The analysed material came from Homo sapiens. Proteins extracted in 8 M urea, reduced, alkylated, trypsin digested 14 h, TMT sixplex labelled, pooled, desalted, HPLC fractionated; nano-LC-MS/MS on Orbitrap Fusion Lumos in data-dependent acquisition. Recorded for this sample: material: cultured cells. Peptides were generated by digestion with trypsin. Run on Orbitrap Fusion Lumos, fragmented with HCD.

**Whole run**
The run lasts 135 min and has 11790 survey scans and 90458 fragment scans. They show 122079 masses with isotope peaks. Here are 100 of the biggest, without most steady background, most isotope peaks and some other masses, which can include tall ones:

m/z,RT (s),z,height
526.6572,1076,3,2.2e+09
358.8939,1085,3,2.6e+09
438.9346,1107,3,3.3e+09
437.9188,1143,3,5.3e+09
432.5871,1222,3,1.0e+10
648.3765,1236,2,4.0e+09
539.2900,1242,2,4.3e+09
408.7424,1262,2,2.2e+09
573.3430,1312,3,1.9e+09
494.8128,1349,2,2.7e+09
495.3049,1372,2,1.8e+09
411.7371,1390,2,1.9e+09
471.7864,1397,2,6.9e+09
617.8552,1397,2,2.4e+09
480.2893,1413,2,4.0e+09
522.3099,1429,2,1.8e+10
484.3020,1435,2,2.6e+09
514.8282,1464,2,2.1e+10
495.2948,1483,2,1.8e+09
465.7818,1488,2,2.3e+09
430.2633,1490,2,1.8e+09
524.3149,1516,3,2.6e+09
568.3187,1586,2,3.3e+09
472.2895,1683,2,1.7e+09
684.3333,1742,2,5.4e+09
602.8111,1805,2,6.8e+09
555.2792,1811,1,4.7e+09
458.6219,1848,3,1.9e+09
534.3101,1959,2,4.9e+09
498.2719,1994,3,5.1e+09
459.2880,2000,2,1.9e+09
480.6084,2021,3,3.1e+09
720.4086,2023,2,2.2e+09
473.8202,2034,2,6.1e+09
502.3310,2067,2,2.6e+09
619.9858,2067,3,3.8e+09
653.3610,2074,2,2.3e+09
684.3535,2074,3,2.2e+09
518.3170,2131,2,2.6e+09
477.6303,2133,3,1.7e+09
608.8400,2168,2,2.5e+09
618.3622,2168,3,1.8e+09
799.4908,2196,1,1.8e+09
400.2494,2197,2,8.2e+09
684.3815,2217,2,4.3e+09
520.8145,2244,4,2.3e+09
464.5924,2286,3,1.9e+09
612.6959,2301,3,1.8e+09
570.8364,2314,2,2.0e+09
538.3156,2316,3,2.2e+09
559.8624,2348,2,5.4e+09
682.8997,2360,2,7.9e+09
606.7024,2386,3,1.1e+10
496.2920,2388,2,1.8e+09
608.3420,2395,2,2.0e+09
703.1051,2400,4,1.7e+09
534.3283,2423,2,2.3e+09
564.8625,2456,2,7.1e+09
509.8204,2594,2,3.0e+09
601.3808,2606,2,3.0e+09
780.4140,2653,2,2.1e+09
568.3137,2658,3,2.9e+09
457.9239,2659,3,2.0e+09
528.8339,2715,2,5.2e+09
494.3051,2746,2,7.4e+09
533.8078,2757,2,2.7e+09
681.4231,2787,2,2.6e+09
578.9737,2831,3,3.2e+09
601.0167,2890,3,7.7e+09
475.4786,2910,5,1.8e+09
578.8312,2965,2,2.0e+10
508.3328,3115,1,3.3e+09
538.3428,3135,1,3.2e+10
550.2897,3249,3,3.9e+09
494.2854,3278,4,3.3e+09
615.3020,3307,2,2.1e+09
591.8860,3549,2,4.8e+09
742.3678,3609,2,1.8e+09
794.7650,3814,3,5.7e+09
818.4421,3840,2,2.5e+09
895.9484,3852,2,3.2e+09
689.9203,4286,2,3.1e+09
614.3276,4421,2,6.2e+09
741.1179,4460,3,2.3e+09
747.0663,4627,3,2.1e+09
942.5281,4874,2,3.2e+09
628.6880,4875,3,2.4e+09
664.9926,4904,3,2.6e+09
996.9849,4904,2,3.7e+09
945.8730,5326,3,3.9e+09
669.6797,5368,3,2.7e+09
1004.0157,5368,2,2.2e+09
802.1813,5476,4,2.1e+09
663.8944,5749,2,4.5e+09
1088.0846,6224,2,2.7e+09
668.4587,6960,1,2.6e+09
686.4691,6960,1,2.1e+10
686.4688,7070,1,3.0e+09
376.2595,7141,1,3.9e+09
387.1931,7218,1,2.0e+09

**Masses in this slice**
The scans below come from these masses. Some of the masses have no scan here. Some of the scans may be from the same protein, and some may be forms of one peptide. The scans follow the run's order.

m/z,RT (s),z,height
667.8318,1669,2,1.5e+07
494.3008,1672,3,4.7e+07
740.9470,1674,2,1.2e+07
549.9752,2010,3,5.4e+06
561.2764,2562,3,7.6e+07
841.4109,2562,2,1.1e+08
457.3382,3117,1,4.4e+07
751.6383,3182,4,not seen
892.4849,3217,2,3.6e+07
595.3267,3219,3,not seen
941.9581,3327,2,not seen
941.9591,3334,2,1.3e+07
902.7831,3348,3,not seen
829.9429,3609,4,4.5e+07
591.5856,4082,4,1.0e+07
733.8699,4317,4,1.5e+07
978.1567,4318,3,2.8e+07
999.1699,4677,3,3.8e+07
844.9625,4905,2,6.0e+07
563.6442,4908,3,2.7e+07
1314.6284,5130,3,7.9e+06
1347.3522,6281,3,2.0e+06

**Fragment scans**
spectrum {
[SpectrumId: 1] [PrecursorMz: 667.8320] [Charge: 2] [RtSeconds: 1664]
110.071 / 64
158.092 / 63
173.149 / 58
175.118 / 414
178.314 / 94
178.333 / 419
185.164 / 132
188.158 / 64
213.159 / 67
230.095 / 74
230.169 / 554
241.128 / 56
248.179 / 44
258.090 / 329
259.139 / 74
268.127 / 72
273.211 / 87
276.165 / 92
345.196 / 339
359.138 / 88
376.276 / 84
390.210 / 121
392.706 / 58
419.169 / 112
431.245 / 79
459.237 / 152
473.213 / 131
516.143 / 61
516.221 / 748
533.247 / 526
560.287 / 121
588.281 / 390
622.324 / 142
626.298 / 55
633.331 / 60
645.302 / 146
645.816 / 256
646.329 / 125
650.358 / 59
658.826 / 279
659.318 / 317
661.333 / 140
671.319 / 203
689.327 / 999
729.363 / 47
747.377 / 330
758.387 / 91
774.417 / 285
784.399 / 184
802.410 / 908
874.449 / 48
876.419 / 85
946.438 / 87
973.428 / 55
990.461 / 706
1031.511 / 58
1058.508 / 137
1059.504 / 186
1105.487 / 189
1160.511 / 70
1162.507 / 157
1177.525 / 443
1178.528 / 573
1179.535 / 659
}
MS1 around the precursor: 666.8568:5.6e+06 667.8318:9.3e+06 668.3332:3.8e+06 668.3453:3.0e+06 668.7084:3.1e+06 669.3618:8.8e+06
Peak assignments: y1-NH3 158.09 | y1 175.12 | int. PC[Carbamidomethyl]-CO 230.10 | whole tag 230.17 | int. PC[Carbamidomethyl] 258.09 | y2-NH3 259.14 | y2 276.17 | b1 345.20 | int. PC[Carbamidomethyl]T 359.14 | y3-NH3 419.17 | a2 431.25 | b2 459.24 | y4-NH3 516.22 | y4 533.25 | a3 560.29 | b3 588.28 | y5 646.33 | prec-H2O++ 658.83 | prec-NH3++ 659.32 | a4 661.33 | b4-H2O 671.32 | b4 689.33 | y6-H2O 729.36 | y6 747.38 | a5 774.42 | b5-H2O 784.40 | b5 802.41 | y7 876.42 | y8-NH3 973.43 | y8 990.46
Best hit: [TMT6plex]-DNETIPC[Carbamidomethyl]TR
P(correct): 0.99
Other candidates: -
From: Myopalladin (MYPN, Q86TC9)

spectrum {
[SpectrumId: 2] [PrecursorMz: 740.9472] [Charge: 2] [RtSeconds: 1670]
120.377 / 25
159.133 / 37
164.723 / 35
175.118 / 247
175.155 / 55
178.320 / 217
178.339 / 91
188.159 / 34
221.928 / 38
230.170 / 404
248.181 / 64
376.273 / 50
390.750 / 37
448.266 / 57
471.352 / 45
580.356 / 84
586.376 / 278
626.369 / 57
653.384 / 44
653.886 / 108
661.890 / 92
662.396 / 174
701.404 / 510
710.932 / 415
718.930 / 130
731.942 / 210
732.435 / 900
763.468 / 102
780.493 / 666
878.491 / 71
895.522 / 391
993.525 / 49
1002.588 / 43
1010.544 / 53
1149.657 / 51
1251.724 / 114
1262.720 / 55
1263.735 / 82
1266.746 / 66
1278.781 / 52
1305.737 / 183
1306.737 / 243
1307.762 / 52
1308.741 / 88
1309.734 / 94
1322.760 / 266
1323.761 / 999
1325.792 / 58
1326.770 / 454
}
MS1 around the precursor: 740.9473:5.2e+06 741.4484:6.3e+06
Peak assignments: y1 175.12 | whole tag 230.17 | y4++ 390.75 | y5++ 448.27 | b2 471.35 | b6++ 580.36 | b3 586.38 | b7++ 653.89 | b4 701.40 | prec-H2O++ 731.94 | prec-NH3++ 732.44 | y4-NH3 763.47 | y4 780.49 | y5-NH3 878.49 | y5 895.52 | y6-NH3 993.53 | y6 1010.54
Best hit: [TMT6plex]-KLDDTK[TMT6plex]FR
P(correct): 0.55
Other candidates: K[TMT6plex]LDDTK[TMT6plex]FR - 0.05; something unlisted - 0.40
Same sequence; the site is what is uncertain.
From: Serine/arginine-rich splicing factor 9 (SRSF9, Q13242), if the peptide is right

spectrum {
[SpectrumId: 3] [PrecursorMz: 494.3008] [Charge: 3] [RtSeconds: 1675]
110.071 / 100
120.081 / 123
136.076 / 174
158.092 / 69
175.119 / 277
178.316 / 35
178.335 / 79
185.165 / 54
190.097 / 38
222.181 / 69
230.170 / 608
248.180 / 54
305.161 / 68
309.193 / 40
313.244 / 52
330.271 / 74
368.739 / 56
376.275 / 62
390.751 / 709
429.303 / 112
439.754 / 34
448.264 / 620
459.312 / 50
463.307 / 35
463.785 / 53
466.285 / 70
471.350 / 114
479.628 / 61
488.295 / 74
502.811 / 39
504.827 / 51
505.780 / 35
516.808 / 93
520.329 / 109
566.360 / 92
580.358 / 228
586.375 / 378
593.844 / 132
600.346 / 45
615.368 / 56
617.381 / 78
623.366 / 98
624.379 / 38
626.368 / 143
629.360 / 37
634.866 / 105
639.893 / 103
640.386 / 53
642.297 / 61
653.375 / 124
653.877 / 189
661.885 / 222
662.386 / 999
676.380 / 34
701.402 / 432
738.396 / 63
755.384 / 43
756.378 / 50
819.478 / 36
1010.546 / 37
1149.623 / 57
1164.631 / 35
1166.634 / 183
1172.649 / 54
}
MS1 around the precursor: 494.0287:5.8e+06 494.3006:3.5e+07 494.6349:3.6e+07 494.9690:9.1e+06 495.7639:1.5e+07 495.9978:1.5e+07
Peak assignments: F immonium 120.08 | y1-NH3 158.09 | y1 175.12 | whole tag 230.17 | y2-NH3 305.16 | a1 330.27 | y4++ 390.75 | y5-NH3++ 439.75 | y5++ 448.26 | b2 471.35 | prec-H2O+++ 488.30 | y6++ 505.78 | b6++ 580.36 | b3 586.38 | b4 701.40 | y6 1010.55
Best hit: K[TMT6plex]LDDTK[TMT6plex]FR
P(correct): 0.65
Other candidates: [TMT6plex]-KLDDTK[TMT6plex]FR - 0.05; something unlisted - 0.30
Same sequence; the site is what is uncertain.
From: Serine/arginine-rich splicing factor 9 (SRSF9, Q13242), if the peptide is right

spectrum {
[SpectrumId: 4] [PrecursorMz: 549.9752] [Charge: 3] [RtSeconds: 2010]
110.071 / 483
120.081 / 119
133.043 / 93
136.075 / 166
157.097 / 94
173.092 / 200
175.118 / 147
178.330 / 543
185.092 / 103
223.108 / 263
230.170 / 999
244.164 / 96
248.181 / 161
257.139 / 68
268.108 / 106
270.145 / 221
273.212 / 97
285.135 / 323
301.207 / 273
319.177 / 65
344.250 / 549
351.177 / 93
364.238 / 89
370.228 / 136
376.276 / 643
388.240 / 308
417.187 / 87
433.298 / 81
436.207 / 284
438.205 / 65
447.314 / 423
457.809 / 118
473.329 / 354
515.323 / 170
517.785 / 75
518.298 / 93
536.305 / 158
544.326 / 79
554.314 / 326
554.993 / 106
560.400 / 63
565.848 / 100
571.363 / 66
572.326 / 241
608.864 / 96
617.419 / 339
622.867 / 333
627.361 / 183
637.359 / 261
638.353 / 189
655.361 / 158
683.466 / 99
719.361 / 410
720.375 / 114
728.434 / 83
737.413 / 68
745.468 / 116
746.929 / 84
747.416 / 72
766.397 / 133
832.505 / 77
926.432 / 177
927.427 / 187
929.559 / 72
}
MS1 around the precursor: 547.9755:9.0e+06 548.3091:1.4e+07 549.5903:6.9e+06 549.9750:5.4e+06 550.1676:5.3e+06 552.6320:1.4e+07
Peak assignments: whole tag 230.17 | b2-H2O 370.23 | y1 376.28 | b2 388.24 | y2 447.31 | b4-H2O 554.31 | y3 560.40 | b4 572.33 | y4 617.42 | b5-CH4SO 655.36 | b5 719.36 | y6 832.51 | y7 929.56
Best hit: [TMT6plex]-SAPSM[Oxidation]PSQGLAK[TMT6plex]
P(correct): 0.98
Other candidates: -
From: Myopalladin (MYPN, Q86TC9)

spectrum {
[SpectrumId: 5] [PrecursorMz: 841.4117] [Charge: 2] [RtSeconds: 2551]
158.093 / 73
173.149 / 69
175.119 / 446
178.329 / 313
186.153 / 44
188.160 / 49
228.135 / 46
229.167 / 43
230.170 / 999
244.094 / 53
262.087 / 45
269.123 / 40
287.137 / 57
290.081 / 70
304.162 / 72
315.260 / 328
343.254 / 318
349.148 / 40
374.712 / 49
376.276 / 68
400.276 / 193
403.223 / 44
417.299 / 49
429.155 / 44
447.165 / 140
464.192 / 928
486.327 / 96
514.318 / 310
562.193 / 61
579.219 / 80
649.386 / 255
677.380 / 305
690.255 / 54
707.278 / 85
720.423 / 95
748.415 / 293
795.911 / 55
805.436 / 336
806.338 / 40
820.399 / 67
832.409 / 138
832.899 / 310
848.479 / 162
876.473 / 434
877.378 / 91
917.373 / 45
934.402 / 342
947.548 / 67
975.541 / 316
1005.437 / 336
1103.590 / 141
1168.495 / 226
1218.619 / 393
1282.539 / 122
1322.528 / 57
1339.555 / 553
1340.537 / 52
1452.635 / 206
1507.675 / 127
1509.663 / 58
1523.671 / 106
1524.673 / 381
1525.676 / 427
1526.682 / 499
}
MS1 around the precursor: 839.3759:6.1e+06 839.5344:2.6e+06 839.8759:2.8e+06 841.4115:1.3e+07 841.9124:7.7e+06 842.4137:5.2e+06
Peak assignments: y1-NH3 158.09 | y1 175.12 | int. VQ 228.14 | whole tag 230.17 | int. QD 244.09 | int. C[Carbamidomethyl]E-CO 262.09 | y2-NH3 287.14 | int. C[Carbamidomethyl]E 290.08 | y2 304.16 | a1 315.26 | b1 343.25 | int. NYA 349.15 | b2 400.28 | y3-NH3 447.17 | y3 464.19 | a3 486.33 | b3 514.32 | y4-NH3 562.19 | y4 579.22 | a4 649.39 | b4 677.38 | y5-NH3 690.26 | y5 707.28 | a5 720.42 | b5 748.42 | b6 805.44 | y6 806.34 | prec-H2O++ 832.41 | prec-NH3++ 832.90 | a7 848.48 | b7 876.47 | y7 877.38 | y8-NH3 917.37 | y8 934.40 | a8 947.55 | b8 975.54 | y9 1005.44 | b9 1103.59 | y10 1168.50 | b10 1218.62 | y11 1282.54 | y12-NH3 1322.53 | y12 1339.56 | b12 1507.68
Best hit: [TMT6plex]-LGNYAGAVQDC[Carbamidomethyl]ER
P(correct): 0.99
Other candidates: -
From: Small glutamine-rich tetratricopeptide repeat-containing protein alpha (SGTA, O43765)

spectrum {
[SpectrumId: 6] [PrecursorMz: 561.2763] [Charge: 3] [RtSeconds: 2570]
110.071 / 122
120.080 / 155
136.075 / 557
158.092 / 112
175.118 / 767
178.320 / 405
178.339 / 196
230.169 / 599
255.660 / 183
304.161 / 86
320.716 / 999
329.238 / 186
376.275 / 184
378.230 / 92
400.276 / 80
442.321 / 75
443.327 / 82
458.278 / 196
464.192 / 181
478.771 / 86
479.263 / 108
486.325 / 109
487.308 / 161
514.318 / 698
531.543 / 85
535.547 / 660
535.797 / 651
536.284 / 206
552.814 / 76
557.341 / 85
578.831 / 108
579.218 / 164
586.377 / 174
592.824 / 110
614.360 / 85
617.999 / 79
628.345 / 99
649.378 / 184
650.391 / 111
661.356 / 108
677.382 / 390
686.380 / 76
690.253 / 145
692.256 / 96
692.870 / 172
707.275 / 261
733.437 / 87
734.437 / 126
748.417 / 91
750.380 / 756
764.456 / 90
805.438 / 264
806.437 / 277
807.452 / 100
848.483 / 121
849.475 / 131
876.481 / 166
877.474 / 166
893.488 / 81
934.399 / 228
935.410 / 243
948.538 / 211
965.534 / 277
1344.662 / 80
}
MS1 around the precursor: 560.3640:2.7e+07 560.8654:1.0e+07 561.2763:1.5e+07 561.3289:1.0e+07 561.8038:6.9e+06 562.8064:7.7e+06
The same neutral mass as scan 5, in a different charge state and at about the same time. The peaks in common include that scan's b6, b7, y1, y2, y3, y4, y5 and y8.
Peak assignments: Y immonium 136.08 | y1-NH3 158.09 | y1 175.12 | whole tag 230.17 | y2 304.16 | b2 400.28 | y3 464.19 | a3 486.33 | b3 514.32 | y4 579.22 | b4 677.38 | y5-NH3 690.25 | y5 707.28 | b5 748.42 | b6 805.44 | a7 848.48 | b7 876.48 | y8 934.40 | y8 iso1 935.41
Best hit: [TMT6plex]-LGNYAGAVQDC[Carbamidomethyl]ER
P(correct): 0.99
Other candidates: -
From: Small glutamine-rich tetratricopeptide repeat-containing protein alpha (SGTA, O43765)

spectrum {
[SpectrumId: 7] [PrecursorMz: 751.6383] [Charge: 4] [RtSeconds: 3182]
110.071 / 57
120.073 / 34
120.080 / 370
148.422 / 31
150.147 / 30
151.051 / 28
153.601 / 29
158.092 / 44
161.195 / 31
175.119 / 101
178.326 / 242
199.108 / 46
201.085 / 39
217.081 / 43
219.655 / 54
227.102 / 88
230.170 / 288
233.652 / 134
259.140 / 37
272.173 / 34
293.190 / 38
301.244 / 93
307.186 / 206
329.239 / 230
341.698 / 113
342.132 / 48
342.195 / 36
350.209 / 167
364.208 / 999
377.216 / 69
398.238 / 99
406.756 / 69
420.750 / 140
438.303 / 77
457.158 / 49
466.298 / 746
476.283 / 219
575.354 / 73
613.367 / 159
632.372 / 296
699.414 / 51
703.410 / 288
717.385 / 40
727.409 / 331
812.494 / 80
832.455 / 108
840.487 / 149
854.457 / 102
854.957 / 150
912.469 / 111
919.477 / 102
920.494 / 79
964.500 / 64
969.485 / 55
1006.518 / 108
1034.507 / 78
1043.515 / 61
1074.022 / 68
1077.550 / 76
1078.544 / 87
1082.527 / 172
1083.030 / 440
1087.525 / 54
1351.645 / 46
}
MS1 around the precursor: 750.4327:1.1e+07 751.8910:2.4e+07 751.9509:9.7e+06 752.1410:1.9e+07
Peak assignments: H immonium 110.07 | F immonium 120.08 | y1-NH3 158.09 | y1 175.12 | int. PE-CO 199.11 | int. EA 201.09 | int. SE 217.08 | int. PE 227.10 | whole tag 230.17 | b2++ 233.65 | y2-NH3 259.14 | a1 301.24 | b3++ 307.19 | b1 329.24 | int. PED 342.13 | b4++ 364.21 | y3 377.22 | b5++ 420.75 | a2 438.30 | int. PEDD 457.16 | b2 466.30 | y4 476.28 | y5 575.35 | b3 613.37 | y6 632.37 | a4 699.41 | y7 703.41 | b4 727.41 | a5 812.49 | y8 832.46 | b5 840.49 | y15++ 854.46 | y15++ iso1 854.96 | y9 919.48 | y17++ 969.49 | y10 1006.52 | y19-NH3++ 1074.02 | y11 1077.55 | y11 iso1 1078.54 | y19++ 1082.53 | y19++ iso1 1083.03
Best hit: [TMT6plex]-VHFNLPEDDK[TMT6plex]GSEASSEAGVVTTR
P(correct): 0.99
Other candidates: -
From: Myopalladin (MYPN, Q86TC9)

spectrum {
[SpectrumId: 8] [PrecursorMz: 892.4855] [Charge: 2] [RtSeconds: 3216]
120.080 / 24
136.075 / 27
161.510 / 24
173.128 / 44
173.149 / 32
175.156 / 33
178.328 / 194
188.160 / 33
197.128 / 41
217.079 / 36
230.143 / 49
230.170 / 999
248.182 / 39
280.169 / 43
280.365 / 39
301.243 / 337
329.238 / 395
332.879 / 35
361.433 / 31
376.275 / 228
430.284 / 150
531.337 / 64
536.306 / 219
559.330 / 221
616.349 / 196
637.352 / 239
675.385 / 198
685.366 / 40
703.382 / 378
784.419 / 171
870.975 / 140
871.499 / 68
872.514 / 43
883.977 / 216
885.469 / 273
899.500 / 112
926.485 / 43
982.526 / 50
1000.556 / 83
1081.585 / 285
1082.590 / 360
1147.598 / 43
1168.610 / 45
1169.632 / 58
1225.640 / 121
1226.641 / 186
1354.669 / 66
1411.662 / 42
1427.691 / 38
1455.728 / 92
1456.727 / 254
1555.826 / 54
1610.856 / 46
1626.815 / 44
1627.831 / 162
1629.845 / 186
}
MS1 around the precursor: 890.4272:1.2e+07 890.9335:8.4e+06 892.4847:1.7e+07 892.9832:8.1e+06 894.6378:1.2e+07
Peak assignments: F immonium 120.08 | int. PV 197.13 | whole tag 230.17 | a1 301.24 | b1 329.24 | y1 376.28 | b2 430.28 | a3 531.34 | y2 536.31 | b3 559.33 | b4 616.35 | y3 637.35 | a5 675.39 | b5-H2O 685.37 | b5 703.38 | y4 784.42 | a7 871.50 | prec-NH3++ 883.98 | y5 885.47 | b7 899.50 | b8-H2O 982.53 | b8 1000.56 | y7 1081.59 | y7 iso1 1082.59 | y8 1168.61 | y9 1225.64 | y10 1354.67 | y11 1455.73
Best hit: [TMT6plex]-VTEGSPVTFTC[Carbamidomethyl]K[TMT6plex]
P(correct): 0.99
Other candidates: -
From: Myopalladin (MYPN, Q86TC9)

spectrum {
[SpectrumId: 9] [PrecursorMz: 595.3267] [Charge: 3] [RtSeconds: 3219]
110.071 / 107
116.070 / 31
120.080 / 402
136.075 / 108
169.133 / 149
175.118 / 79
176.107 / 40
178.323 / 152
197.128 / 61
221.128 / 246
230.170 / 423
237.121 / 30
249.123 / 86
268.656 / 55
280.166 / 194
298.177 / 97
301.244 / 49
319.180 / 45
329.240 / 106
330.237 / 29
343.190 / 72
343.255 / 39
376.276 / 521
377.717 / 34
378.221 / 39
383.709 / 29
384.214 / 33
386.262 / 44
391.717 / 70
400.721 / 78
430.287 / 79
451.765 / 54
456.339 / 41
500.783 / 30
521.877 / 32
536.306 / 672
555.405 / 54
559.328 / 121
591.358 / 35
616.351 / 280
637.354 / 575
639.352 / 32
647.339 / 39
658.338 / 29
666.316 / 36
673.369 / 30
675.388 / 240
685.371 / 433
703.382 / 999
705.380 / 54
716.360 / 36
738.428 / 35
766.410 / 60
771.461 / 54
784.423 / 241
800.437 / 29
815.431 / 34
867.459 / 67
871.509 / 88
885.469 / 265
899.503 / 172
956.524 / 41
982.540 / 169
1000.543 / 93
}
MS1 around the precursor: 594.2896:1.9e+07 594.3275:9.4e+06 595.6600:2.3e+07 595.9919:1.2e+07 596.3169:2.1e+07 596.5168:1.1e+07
Same neutral mass as scan 8, at another charge and at about the same time. Recurring here: that scan's b5, b7, b8, y1, y2, y3, y4 and y5.
Peak assignments: F immonium 120.08 | int. PV-CO 169.13 | int. PV 197.13 | int. TF-CO 221.13 | whole tag 230.17 | int. TF 249.12 | y2++ 268.66 | int. PVT-H2O 280.17 | int. PVT 298.18 | a1 301.24 | y3++ 319.18 | b1 329.24 | y1 376.28 | y4-H2O++ 383.71 | b2 430.29 | y2 536.31 | b3 559.33 | b4 616.35 | y3 637.35 | a5 675.39 | b5-H2O 685.37 | b5 703.38 | y4-H2O 766.41 | y4 784.42 | b6 800.44 | y5-H2O 867.46 | a7 871.51 | y5 885.47 | b7 899.50 | b8-H2O 982.54 | b8 1000.54
Best hit: [TMT6plex]-VTEGSPVTFTC[Carbamidomethyl]K[TMT6plex]
P(correct): 0.99
Other candidates: -
From: Myopalladin (MYPN, Q86TC9)

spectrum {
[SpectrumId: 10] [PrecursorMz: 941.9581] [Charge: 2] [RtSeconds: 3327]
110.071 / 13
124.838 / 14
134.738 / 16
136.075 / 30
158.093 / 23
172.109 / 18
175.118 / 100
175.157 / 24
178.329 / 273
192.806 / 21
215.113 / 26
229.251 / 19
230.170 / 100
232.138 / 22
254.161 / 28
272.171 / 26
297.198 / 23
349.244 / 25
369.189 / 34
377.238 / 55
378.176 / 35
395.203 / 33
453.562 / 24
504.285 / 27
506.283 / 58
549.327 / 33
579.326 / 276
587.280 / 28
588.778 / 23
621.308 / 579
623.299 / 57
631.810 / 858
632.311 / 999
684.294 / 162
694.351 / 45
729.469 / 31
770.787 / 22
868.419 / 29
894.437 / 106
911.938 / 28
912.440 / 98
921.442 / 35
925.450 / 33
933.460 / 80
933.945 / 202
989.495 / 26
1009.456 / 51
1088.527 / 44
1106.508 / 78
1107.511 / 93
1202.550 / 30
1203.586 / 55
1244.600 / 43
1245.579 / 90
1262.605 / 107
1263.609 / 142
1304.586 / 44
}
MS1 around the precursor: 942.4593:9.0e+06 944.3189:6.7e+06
Peak assignments: Y immonium 136.08 | y1-NH3 158.09 | y1 175.12 | y2-NH3 215.11 | whole tag 230.17 | y2 232.14 | int. PR 254.16 | a1 349.24 | int. DPR 369.19 | b1 377.24 | y3-NH3 378.18 | y3 395.20 | b2 506.28 | y5 579.33 | b3 621.31 | y11-NH3++ 623.30 | y11++ 631.81 | y11++ iso1 632.31 | int. PRDAED 684.29 | y6 694.35 | y8 894.44 | prec-NH3++ 933.46 | b6 989.50 | y9 1009.46 | y11-H2O 1244.60 | y11-NH3 1245.58 | y11 1262.61 | y11 iso1 1263.61 | b9 1304.59
Best hit: [TMT6plex]-FEDPRDAEDAIYGR
P(correct): 0.99
Other candidates: -
From: Serine/arginine-rich splicing factor 9 (SRSF9, Q13242)

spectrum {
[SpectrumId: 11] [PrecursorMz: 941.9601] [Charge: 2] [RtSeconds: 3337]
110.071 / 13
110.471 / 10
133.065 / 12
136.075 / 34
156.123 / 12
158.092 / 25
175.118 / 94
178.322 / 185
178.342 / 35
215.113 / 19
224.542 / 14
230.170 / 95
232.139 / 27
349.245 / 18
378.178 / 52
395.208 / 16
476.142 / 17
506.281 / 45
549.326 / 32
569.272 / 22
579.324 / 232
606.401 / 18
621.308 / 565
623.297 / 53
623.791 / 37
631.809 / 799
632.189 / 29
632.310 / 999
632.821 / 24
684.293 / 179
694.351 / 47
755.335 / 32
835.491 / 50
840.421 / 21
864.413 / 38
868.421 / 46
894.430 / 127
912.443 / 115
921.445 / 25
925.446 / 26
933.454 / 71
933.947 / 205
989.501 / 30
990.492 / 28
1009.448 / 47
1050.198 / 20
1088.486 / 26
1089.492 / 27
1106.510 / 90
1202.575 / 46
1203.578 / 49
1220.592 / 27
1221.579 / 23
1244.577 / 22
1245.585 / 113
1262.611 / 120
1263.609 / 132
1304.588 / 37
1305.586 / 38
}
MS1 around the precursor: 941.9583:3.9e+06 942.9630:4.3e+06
Same precursor as scan 10 and at about the same time. The peaks in common include that scan's y2, y3, y5, y6, y8, y9, y11 and y11++.
Peak assignments: Y immonium 136.08 | y1-NH3 158.09 | y1 175.12 | y2-NH3 215.11 | whole tag 230.17 | y2 232.14 | a1 349.25 | y3-NH3 378.18 | y3 395.21 | b2 506.28 | y5 579.32 | b3 621.31 | y11-NH3++ 623.30 | y11++ 631.81 | y11++ iso1 632.31 | int. PRDAED 684.29 | y6 694.35 | y8 894.43 | prec-NH3++ 933.45 | y9 1009.45 | y11-NH3 1245.59 | y11 1262.61 | y11 iso1 1263.61 | b9 1304.59 | b9 iso1 1305.59
Best hit: [TMT6plex]-FEDPRDAEDAIYGR
P(correct): 0.99
Other candidates: -
From: Serine/arginine-rich splicing factor 9 (SRSF9, Q13242)

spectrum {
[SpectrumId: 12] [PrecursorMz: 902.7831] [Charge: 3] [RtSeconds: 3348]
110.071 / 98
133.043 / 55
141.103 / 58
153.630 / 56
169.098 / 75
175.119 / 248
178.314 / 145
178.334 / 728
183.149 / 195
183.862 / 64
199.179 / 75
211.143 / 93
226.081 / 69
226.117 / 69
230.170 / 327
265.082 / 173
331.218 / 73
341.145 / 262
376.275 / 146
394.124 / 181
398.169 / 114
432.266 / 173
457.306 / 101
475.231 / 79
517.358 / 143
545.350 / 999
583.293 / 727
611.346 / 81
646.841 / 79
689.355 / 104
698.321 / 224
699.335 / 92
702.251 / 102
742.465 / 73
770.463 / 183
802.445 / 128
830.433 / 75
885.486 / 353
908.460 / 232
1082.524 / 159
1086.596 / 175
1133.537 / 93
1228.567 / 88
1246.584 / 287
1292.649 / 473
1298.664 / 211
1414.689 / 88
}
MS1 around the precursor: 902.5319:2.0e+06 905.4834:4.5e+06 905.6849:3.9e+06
Peak assignments: H immonium 110.07 | C(cam) immonium 133.04 | int. PA-CO 141.10 | int. PA 169.10 | y1 175.12 | int. LP-CO 183.15 | int. LP 211.14 | int. PQ 226.12 | whole tag 230.17 | b1 331.22 | int. PQD 341.15 | b2 432.27 | a3 517.36 | b3 545.35 | y5 583.29 | y12++ 646.84 | y6 698.32 | int. PQDC[Carbamidomethyl]SN 702.25 | a5 742.47 | b5 770.46 | b6 885.49 | y8 908.46 | y10 1082.52 | b9-H2O 1228.57 | b9 1246.58 | y12 1292.65 | b11 1414.69
Best hit: [TMT6plex]-TTLPQDC[Carbamidomethyl]SNPAPLSSPLN[Deamidated]GVHDR
P(correct): 0.99
Other candidates: -
From: Beta-galactosidase (GLB1, P16278)

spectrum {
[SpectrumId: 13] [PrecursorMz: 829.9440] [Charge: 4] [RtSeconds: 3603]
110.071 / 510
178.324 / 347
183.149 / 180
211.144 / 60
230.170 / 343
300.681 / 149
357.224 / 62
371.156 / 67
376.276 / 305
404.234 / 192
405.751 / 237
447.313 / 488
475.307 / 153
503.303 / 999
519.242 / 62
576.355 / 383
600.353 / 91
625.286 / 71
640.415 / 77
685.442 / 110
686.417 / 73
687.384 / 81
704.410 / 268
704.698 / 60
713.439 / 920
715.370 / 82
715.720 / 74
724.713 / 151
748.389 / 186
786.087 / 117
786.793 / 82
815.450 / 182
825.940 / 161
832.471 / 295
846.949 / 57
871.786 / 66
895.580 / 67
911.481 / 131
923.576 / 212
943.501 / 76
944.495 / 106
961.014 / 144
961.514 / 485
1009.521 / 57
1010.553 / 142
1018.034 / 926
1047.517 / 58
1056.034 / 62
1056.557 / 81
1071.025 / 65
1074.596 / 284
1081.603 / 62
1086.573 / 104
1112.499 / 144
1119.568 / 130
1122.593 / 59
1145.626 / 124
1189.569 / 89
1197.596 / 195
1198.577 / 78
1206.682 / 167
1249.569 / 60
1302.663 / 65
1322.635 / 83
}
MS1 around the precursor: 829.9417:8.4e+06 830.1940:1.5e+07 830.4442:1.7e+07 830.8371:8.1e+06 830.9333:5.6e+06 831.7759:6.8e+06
Peak assignments: H immonium 110.07 | int. PI-CO 183.15 | int. PI 211.14 | whole tag 230.17 | y1 376.28 | b2 404.23 | y2 447.31 | a3 475.31 | b3 503.30 | y3 576.36 | b4 600.35 | a5 685.44 | y4-NH3 687.38 | y4 704.41 | b5 713.44 | b18+++ 724.71 | b19+++ 748.39 | b20+++ 786.09 | y5-NH3 815.45 | y5 832.47 | b22+++ 871.79 | a7 895.58 | b15++ 911.48 | b7 923.58 | y6-H2O 943.50 | y6-NH3 944.50 | b16++ 961.01 | y6 961.51 | b17-NH3++ 1009.52 | b17++ 1018.03 | y16-NH3++ 1047.52 | y16++ 1056.03 | y7 1074.60 | b18++ 1086.57 | y8 1145.63 | y19++ 1197.60 | b10 1206.68 | y21++ 1302.66
Best hit: [TMT6plex]-SSVPIPIPADTRDNEVNHALEQQEAK[TMT6plex]
P(correct): 0.99
Other candidates: -
From: Myopalladin (MYPN, Q86TC9)

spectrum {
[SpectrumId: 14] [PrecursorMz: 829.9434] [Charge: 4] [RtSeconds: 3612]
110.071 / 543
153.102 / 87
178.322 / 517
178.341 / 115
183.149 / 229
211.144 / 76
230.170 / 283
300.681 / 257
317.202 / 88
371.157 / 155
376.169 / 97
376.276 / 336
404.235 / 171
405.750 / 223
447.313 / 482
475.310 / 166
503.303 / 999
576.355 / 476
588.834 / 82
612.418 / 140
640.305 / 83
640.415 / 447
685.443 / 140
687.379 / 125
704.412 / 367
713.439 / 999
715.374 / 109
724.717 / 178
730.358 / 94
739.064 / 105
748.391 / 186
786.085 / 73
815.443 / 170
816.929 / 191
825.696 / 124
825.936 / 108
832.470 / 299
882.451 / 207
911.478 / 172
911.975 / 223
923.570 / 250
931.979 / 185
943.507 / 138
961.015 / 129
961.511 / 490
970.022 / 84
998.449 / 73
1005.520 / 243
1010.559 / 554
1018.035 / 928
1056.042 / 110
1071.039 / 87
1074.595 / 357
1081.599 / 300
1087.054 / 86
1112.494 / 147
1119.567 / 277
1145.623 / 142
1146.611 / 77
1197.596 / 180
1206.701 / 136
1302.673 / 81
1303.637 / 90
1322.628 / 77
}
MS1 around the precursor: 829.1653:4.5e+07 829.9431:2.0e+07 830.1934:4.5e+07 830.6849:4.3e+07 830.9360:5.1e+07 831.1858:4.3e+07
The same precursor as scan 13 and at about the same time. Recurring here: scan 13's y4, y5, y6, y7, y8, y16++, y19++ and y21++.
Peak assignments: H immonium 110.07 | int. PI-CO 183.15 | int. PI 211.14 | whole tag 230.17 | b1 317.20 | y1 376.28 | b2 404.24 | y2 447.31 | a3 475.31 | b3 503.30 | y3 576.36 | a5 685.44 | y4-NH3 687.38 | y4 704.41 | b5 713.44 | b18+++ 724.72 | b19+++ 748.39 | b20+++ 786.09 | y5-NH3 815.44 | prec-NH3++++ 825.70 | y5 832.47 | b15++ 911.48 | b15++ iso1 911.98 | b7 923.57 | y6-H2O 943.51 | b16++ 961.02 | y6 961.51 | y15++ 1005.52 | b17++ 1018.04 | y16++ 1056.04 | y7 1074.60 | y8 1145.62 | y19++ 1197.60 | b10 1206.70 | y21++ 1302.67
Best hit: [TMT6plex]-SSVPIPIPADTRDNEVNHALEQQEAK[TMT6plex]
P(correct): 0.99
Other candidates: -
From: Myopalladin (MYPN, Q86TC9)

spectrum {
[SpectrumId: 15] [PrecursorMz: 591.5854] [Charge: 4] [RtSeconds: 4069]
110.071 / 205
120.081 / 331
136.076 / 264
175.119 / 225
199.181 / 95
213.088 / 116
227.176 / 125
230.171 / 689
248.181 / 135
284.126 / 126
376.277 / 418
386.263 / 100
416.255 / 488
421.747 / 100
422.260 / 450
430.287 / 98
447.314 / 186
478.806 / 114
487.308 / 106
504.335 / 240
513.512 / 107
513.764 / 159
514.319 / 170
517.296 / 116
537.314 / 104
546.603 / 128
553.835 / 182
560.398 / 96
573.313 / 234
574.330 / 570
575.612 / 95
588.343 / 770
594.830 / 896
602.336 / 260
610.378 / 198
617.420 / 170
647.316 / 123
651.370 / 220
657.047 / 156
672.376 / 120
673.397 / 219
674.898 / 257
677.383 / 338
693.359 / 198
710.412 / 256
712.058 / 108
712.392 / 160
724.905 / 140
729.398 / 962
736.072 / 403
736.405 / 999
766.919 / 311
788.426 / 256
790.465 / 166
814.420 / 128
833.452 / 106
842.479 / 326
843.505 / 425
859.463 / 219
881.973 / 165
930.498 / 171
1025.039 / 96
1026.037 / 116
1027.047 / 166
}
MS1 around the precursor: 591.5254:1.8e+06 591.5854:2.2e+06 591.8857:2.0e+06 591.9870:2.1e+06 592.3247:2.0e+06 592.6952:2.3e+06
Peak assignments: F immonium 120.08 | Y immonium 136.08 | y1 175.12 | whole tag 230.17 | b3++ 416.26 | b5++ 537.31 | y7++ 588.34 | b6++ 594.83 | b7++ 651.37 | b10+++ 657.05 | b8++ 724.91 | y10++ 766.92
Best hit: [TMT6plex]-EK[TMT6plex]DLEDLFYK[TMT6plex]YGR
P(correct): 0.99
Other candidates: -
From: Serine/arginine-rich splicing factor 9 (SRSF9, Q13242)

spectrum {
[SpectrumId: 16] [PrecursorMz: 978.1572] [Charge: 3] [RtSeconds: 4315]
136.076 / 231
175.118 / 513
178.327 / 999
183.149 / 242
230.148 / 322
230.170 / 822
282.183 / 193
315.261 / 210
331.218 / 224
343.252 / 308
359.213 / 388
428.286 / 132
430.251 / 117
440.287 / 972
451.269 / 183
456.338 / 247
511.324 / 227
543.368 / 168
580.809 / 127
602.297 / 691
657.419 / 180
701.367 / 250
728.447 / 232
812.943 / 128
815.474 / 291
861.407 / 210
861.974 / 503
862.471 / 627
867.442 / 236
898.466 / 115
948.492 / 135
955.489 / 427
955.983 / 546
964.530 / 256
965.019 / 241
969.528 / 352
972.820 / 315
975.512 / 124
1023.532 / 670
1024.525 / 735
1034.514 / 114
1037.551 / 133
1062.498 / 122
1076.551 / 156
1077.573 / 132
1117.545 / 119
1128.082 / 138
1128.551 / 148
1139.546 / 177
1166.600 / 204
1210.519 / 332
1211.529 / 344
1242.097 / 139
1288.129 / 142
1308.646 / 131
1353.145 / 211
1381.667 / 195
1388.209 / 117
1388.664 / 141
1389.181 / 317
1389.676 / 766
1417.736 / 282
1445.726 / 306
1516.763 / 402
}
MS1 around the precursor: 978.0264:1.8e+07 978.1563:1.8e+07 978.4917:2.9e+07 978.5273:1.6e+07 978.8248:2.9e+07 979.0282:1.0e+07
Peak assignments: Y immonium 136.08 | y1 175.12 | whole tag 230.17 | a1 331.22 | b1 359.21 | b2 430.25 | y3 451.27 | b4 602.30 | b5 701.37 | b6 861.41 | y13++ 861.97 | y13++ iso1 862.47 | y7 867.44 | y8-H2O 948.49 | b13++ 955.49 | b13++ iso1 955.98 | y9 1023.53 | b15-H2O++ 1024.53 | b9 1210.52 | b9 iso1 1211.53
Best hit: [TMT6plex]-EAGDVC[Carbamidomethyl]YADVQK[TMT6plex]DGVGMVEYLR
P(correct): 0.90
Other candidates: -
From: Serine/arginine-rich splicing factor 9 (SRSF9, Q13242)

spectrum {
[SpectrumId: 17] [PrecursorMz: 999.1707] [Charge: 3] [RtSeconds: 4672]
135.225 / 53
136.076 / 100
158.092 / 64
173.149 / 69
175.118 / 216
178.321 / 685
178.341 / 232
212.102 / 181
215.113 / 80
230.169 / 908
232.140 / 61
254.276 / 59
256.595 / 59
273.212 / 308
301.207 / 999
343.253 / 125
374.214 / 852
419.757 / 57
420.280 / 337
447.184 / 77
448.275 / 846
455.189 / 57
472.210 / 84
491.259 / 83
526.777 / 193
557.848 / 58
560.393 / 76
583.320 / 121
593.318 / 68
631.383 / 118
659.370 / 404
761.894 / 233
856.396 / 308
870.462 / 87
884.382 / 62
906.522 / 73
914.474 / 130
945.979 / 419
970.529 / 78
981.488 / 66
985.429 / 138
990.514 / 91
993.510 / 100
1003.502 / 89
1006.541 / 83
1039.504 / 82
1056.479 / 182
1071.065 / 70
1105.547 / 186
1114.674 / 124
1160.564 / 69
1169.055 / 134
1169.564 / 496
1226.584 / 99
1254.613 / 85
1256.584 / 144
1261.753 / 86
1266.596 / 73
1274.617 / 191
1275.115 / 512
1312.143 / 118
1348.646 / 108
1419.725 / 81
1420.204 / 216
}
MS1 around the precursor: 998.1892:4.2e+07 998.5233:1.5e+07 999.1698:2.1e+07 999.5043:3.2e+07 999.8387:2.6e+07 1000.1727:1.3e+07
Peak assignments: Y immonium 136.08 | y1-NH3 158.09 | y1 175.12 | int. PN 212.10 | y2-NH3 215.11 | whole tag 230.17 | y2 232.14 | a1 273.21 | b1 301.21 | y4 374.21 | a2 420.28 | int. PYAD 447.18 | b2 448.28 | y5-NH3 472.21 | b4 659.37 | y8 856.40 | b11++ 870.46 | y15++ 945.98 | b13++ 970.53 | y9 985.43 | b7 990.51 | prec-NH3+++ 993.51 | y16++ 1003.50 | y10 1056.48 | b8 1105.55 | y19-NH3++ 1160.56 | y19++ 1169.06 | y11 1169.56 | y12 1256.58 | y21++ 1274.62 | y21++ iso1 1275.12
Best hit: [TMT6plex]-AFPNPYADYNK[TMT6plex]SLAEGYFDAAGR
P(correct): 0.99
Other candidates: -
From: Glutathione S-transferase LANCL1 (LANCL1, O43813)

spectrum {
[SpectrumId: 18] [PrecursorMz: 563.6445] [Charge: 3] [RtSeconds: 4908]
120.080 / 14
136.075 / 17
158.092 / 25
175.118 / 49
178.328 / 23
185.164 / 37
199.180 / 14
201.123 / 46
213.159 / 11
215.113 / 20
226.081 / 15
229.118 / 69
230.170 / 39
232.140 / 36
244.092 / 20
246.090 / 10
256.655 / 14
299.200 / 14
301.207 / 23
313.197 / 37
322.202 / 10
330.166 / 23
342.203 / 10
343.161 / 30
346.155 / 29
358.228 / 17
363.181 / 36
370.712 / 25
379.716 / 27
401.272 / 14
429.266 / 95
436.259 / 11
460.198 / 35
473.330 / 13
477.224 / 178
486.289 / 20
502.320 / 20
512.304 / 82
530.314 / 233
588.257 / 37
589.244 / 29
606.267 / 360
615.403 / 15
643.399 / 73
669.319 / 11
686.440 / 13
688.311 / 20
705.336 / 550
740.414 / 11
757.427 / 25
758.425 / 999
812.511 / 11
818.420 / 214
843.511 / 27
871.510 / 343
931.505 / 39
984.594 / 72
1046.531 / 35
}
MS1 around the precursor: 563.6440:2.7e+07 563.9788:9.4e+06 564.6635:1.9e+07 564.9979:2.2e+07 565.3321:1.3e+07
Peak assignments: y1-NH3 158.09 | y1 175.12 | int. LV-CO 185.16 | int. LD-CO 201.12 | int. LV 213.16 | y2-NH3 215.11 | int. EN-H2O 226.08 | int. LD 229.12 | whole tag 230.17 | y2 232.14 | int. EN 244.09 | int. NM 246.09 | b1 301.21 | int. TLD 330.17 | int. LDL 342.20 | int. VEN 343.16 | y3-NH3 346.16 | b2 358.23 | y3 363.18 | a3 401.27 | b3 429.27 | y4-NH3 460.20 | y4 477.22 | a4 502.32 | b4-H2O 512.30 | b4 530.31 | y5-H2O 588.26 | y5-NH3 589.24 | y5 606.27 | a5 615.40 | b5 643.40 | y6-NH3 688.31 | y6 705.34 | b6-H2O 740.41 | b6 758.43 | y7 818.42 | a7 843.51 | b7 871.51 | y8 931.51 | b8 984.59 | y9 1046.53
Best hit: [TMT6plex]-AGATLDLLVENMGR
P(correct): 0.99
Other candidates: -
From: Beta-galactosidase (GLB1, P16278)

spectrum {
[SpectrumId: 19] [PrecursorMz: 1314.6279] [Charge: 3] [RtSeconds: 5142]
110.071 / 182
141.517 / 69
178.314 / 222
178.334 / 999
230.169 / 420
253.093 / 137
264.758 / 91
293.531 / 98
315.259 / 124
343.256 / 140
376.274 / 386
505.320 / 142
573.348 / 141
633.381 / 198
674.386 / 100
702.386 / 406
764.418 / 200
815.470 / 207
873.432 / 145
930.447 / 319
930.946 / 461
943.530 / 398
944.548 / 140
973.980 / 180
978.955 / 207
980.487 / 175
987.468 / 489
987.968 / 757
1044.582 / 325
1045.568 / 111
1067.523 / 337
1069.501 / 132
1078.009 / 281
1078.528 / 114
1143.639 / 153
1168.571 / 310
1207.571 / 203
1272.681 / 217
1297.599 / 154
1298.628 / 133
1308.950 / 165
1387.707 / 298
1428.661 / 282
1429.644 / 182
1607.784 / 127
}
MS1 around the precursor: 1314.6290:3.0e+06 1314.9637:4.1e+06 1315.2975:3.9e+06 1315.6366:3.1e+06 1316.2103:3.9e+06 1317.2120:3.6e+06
Peak assignments: H immonium 110.07 | whole tag 230.17 | int. HD 253.09 | a1 315.26 | b1 343.26 | y1 376.27 | y2 505.32 | b3 573.35 | y3 633.38 | b4 702.39 | y4 764.42 | b5 815.47 | b14++ 930.45 | b14++ iso1 930.95 | b6 943.53 | b15-NH3++ 978.96 | y6 980.49 | b15++ 987.47 | b15++ iso1 987.97 | b7 1044.58 | y7 1067.52 | b17-NH3++ 1078.01 | b8 1143.64 | y8 1168.57 | b19++ 1207.57 | b9 1272.68 | y9 1297.60 | b10 1387.71 | y10 1428.66 | b12 1607.78
Best hit: [TMT6plex]-LTEELQTVEN[Deamidated]GYHDNPTLEVMETSSEMQEK[TMT6plex] as its M+1 isotope
P(correct): 0.90
Other candidates: -
From: Podocalyxin (PODXL, O00592)

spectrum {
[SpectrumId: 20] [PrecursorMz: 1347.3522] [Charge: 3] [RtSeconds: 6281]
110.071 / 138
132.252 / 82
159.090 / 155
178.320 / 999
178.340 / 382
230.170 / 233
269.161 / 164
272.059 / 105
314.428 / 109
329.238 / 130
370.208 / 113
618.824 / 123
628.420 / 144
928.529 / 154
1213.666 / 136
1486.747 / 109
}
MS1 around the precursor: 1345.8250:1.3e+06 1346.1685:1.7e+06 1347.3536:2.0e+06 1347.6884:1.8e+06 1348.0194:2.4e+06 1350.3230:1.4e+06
Peak assignments: H immonium 110.07 | W immonium 159.09 | whole tag 230.17 | y2 269.16 | b1 329.24 | y3 370.21 | b4 628.42 | b7 928.53 | b10 1213.67
Best hit: [TMT6plex]-VVSLNGELGDSWIVPLDNLTK[TMT6plex]DDLDEEEDTHL as its M+1 isotope
P(correct): 0.60
Other candidates: something unlisted - 0.40
From: Podocalyxin (PODXL, O00592), if the peptide is right

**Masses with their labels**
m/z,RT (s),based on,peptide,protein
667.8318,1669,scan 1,[TMT6plex]-DNETIPC[Carbamidomethyl]TR,MYPN
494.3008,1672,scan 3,K[TMT6plex]LDDTK[TMT6plex]FR (uncertain),"SRSF9, if the peptide is right"
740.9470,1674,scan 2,[TMT6plex]-KLDDTK[TMT6plex]FR (uncertain),"SRSF9, if the peptide is right"
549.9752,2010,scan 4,[TMT6plex]-SAPSM[Oxidation]PSQGLAK[TMT6plex],MYPN
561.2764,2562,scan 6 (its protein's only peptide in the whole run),[TMT6plex]-LGNYAGAVQDC[Carbamidomethyl]ER,SGTA (rests on one peptide)
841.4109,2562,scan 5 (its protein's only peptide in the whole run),[TMT6plex]-LGNYAGAVQDC[Carbamidomethyl]ER,SGTA (rests on one peptide)
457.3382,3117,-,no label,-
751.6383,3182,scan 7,[TMT6plex]-VHFNLPEDDK[TMT6plex]GSEASSEAGVVTTR,MYPN
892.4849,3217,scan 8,[TMT6plex]-VTEGSPVTFTC[Carbamidomethyl]K[TMT6plex],MYPN
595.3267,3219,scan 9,[TMT6plex]-VTEGSPVTFTC[Carbamidomethyl]K[TMT6plex],MYPN
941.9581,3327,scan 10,[TMT6plex]-FEDPRDAEDAIYGR,SRSF9
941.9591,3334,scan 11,[TMT6plex]-FEDPRDAEDAIYGR,SRSF9
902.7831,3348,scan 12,[TMT6plex]-TTLPQDC[Carbamidomethyl]SNPAPLSSPLN[Deamidated]GVHDR,GLB1
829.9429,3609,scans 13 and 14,[TMT6plex]-SSVPIPIPADTRDNEVNHALEQQEAK[TMT6plex],MYPN
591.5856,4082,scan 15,[TMT6plex]-EK[TMT6plex]DLEDLFYK[TMT6plex]YGR,SRSF9
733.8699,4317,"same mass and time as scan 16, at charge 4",[TMT6plex]-EAGDVC[Carbamidomethyl]YADVQK[TMT6plex]DGVGMVEYLR,SRSF9
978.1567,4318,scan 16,[TMT6plex]-EAGDVC[Carbamidomethyl]YADVQK[TMT6plex]DGVGMVEYLR,SRSF9
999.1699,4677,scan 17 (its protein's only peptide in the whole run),[TMT6plex]-AFPNPYADYNK[TMT6plex]SLAEGYFDAAGR,LANCL1 (rests on one peptide)
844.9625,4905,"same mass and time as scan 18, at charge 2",[TMT6plex]-AGATLDLLVENMGR,GLB1
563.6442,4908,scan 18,[TMT6plex]-AGATLDLLVENMGR,GLB1
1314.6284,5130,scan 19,[TMT6plex]-LTEELQTVEN[Deamidated]GYHDNPTLEVMETSSEMQEK[TMT6plex] as its M+1 isotope,PODXL
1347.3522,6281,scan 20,[TMT6plex]-VVSLNGELGDSWIVPLDNLTK[TMT6plex]DDLDEEEDTHL as its M+1 isotope (uncertain),"PODXL, if the peptide is right"

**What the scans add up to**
- Scans 1, 4, 7, 8, 9, 13 and 14: 5 peptides of Myopalladin (MYPN, Q86TC9). These scans cover residues 209-234, 598-621, 851-862, 956-967 and 1208-1216 of its 1320 residues.
- Scans 10, 11, 15 and 16: 3 peptides of Serine/arginine-rich splicing factor 9 (SRSF9, Q13242). These scans cover residues 27-39, 59-72 and 133-154 of its 221 residues. Scans 2 and 3 may belong here too.
- Scans 12 and 18: 2 peptides of Beta-galactosidase (GLB1, P16278). These scans cover residues 420-442 and 469-482 of its 677 residues.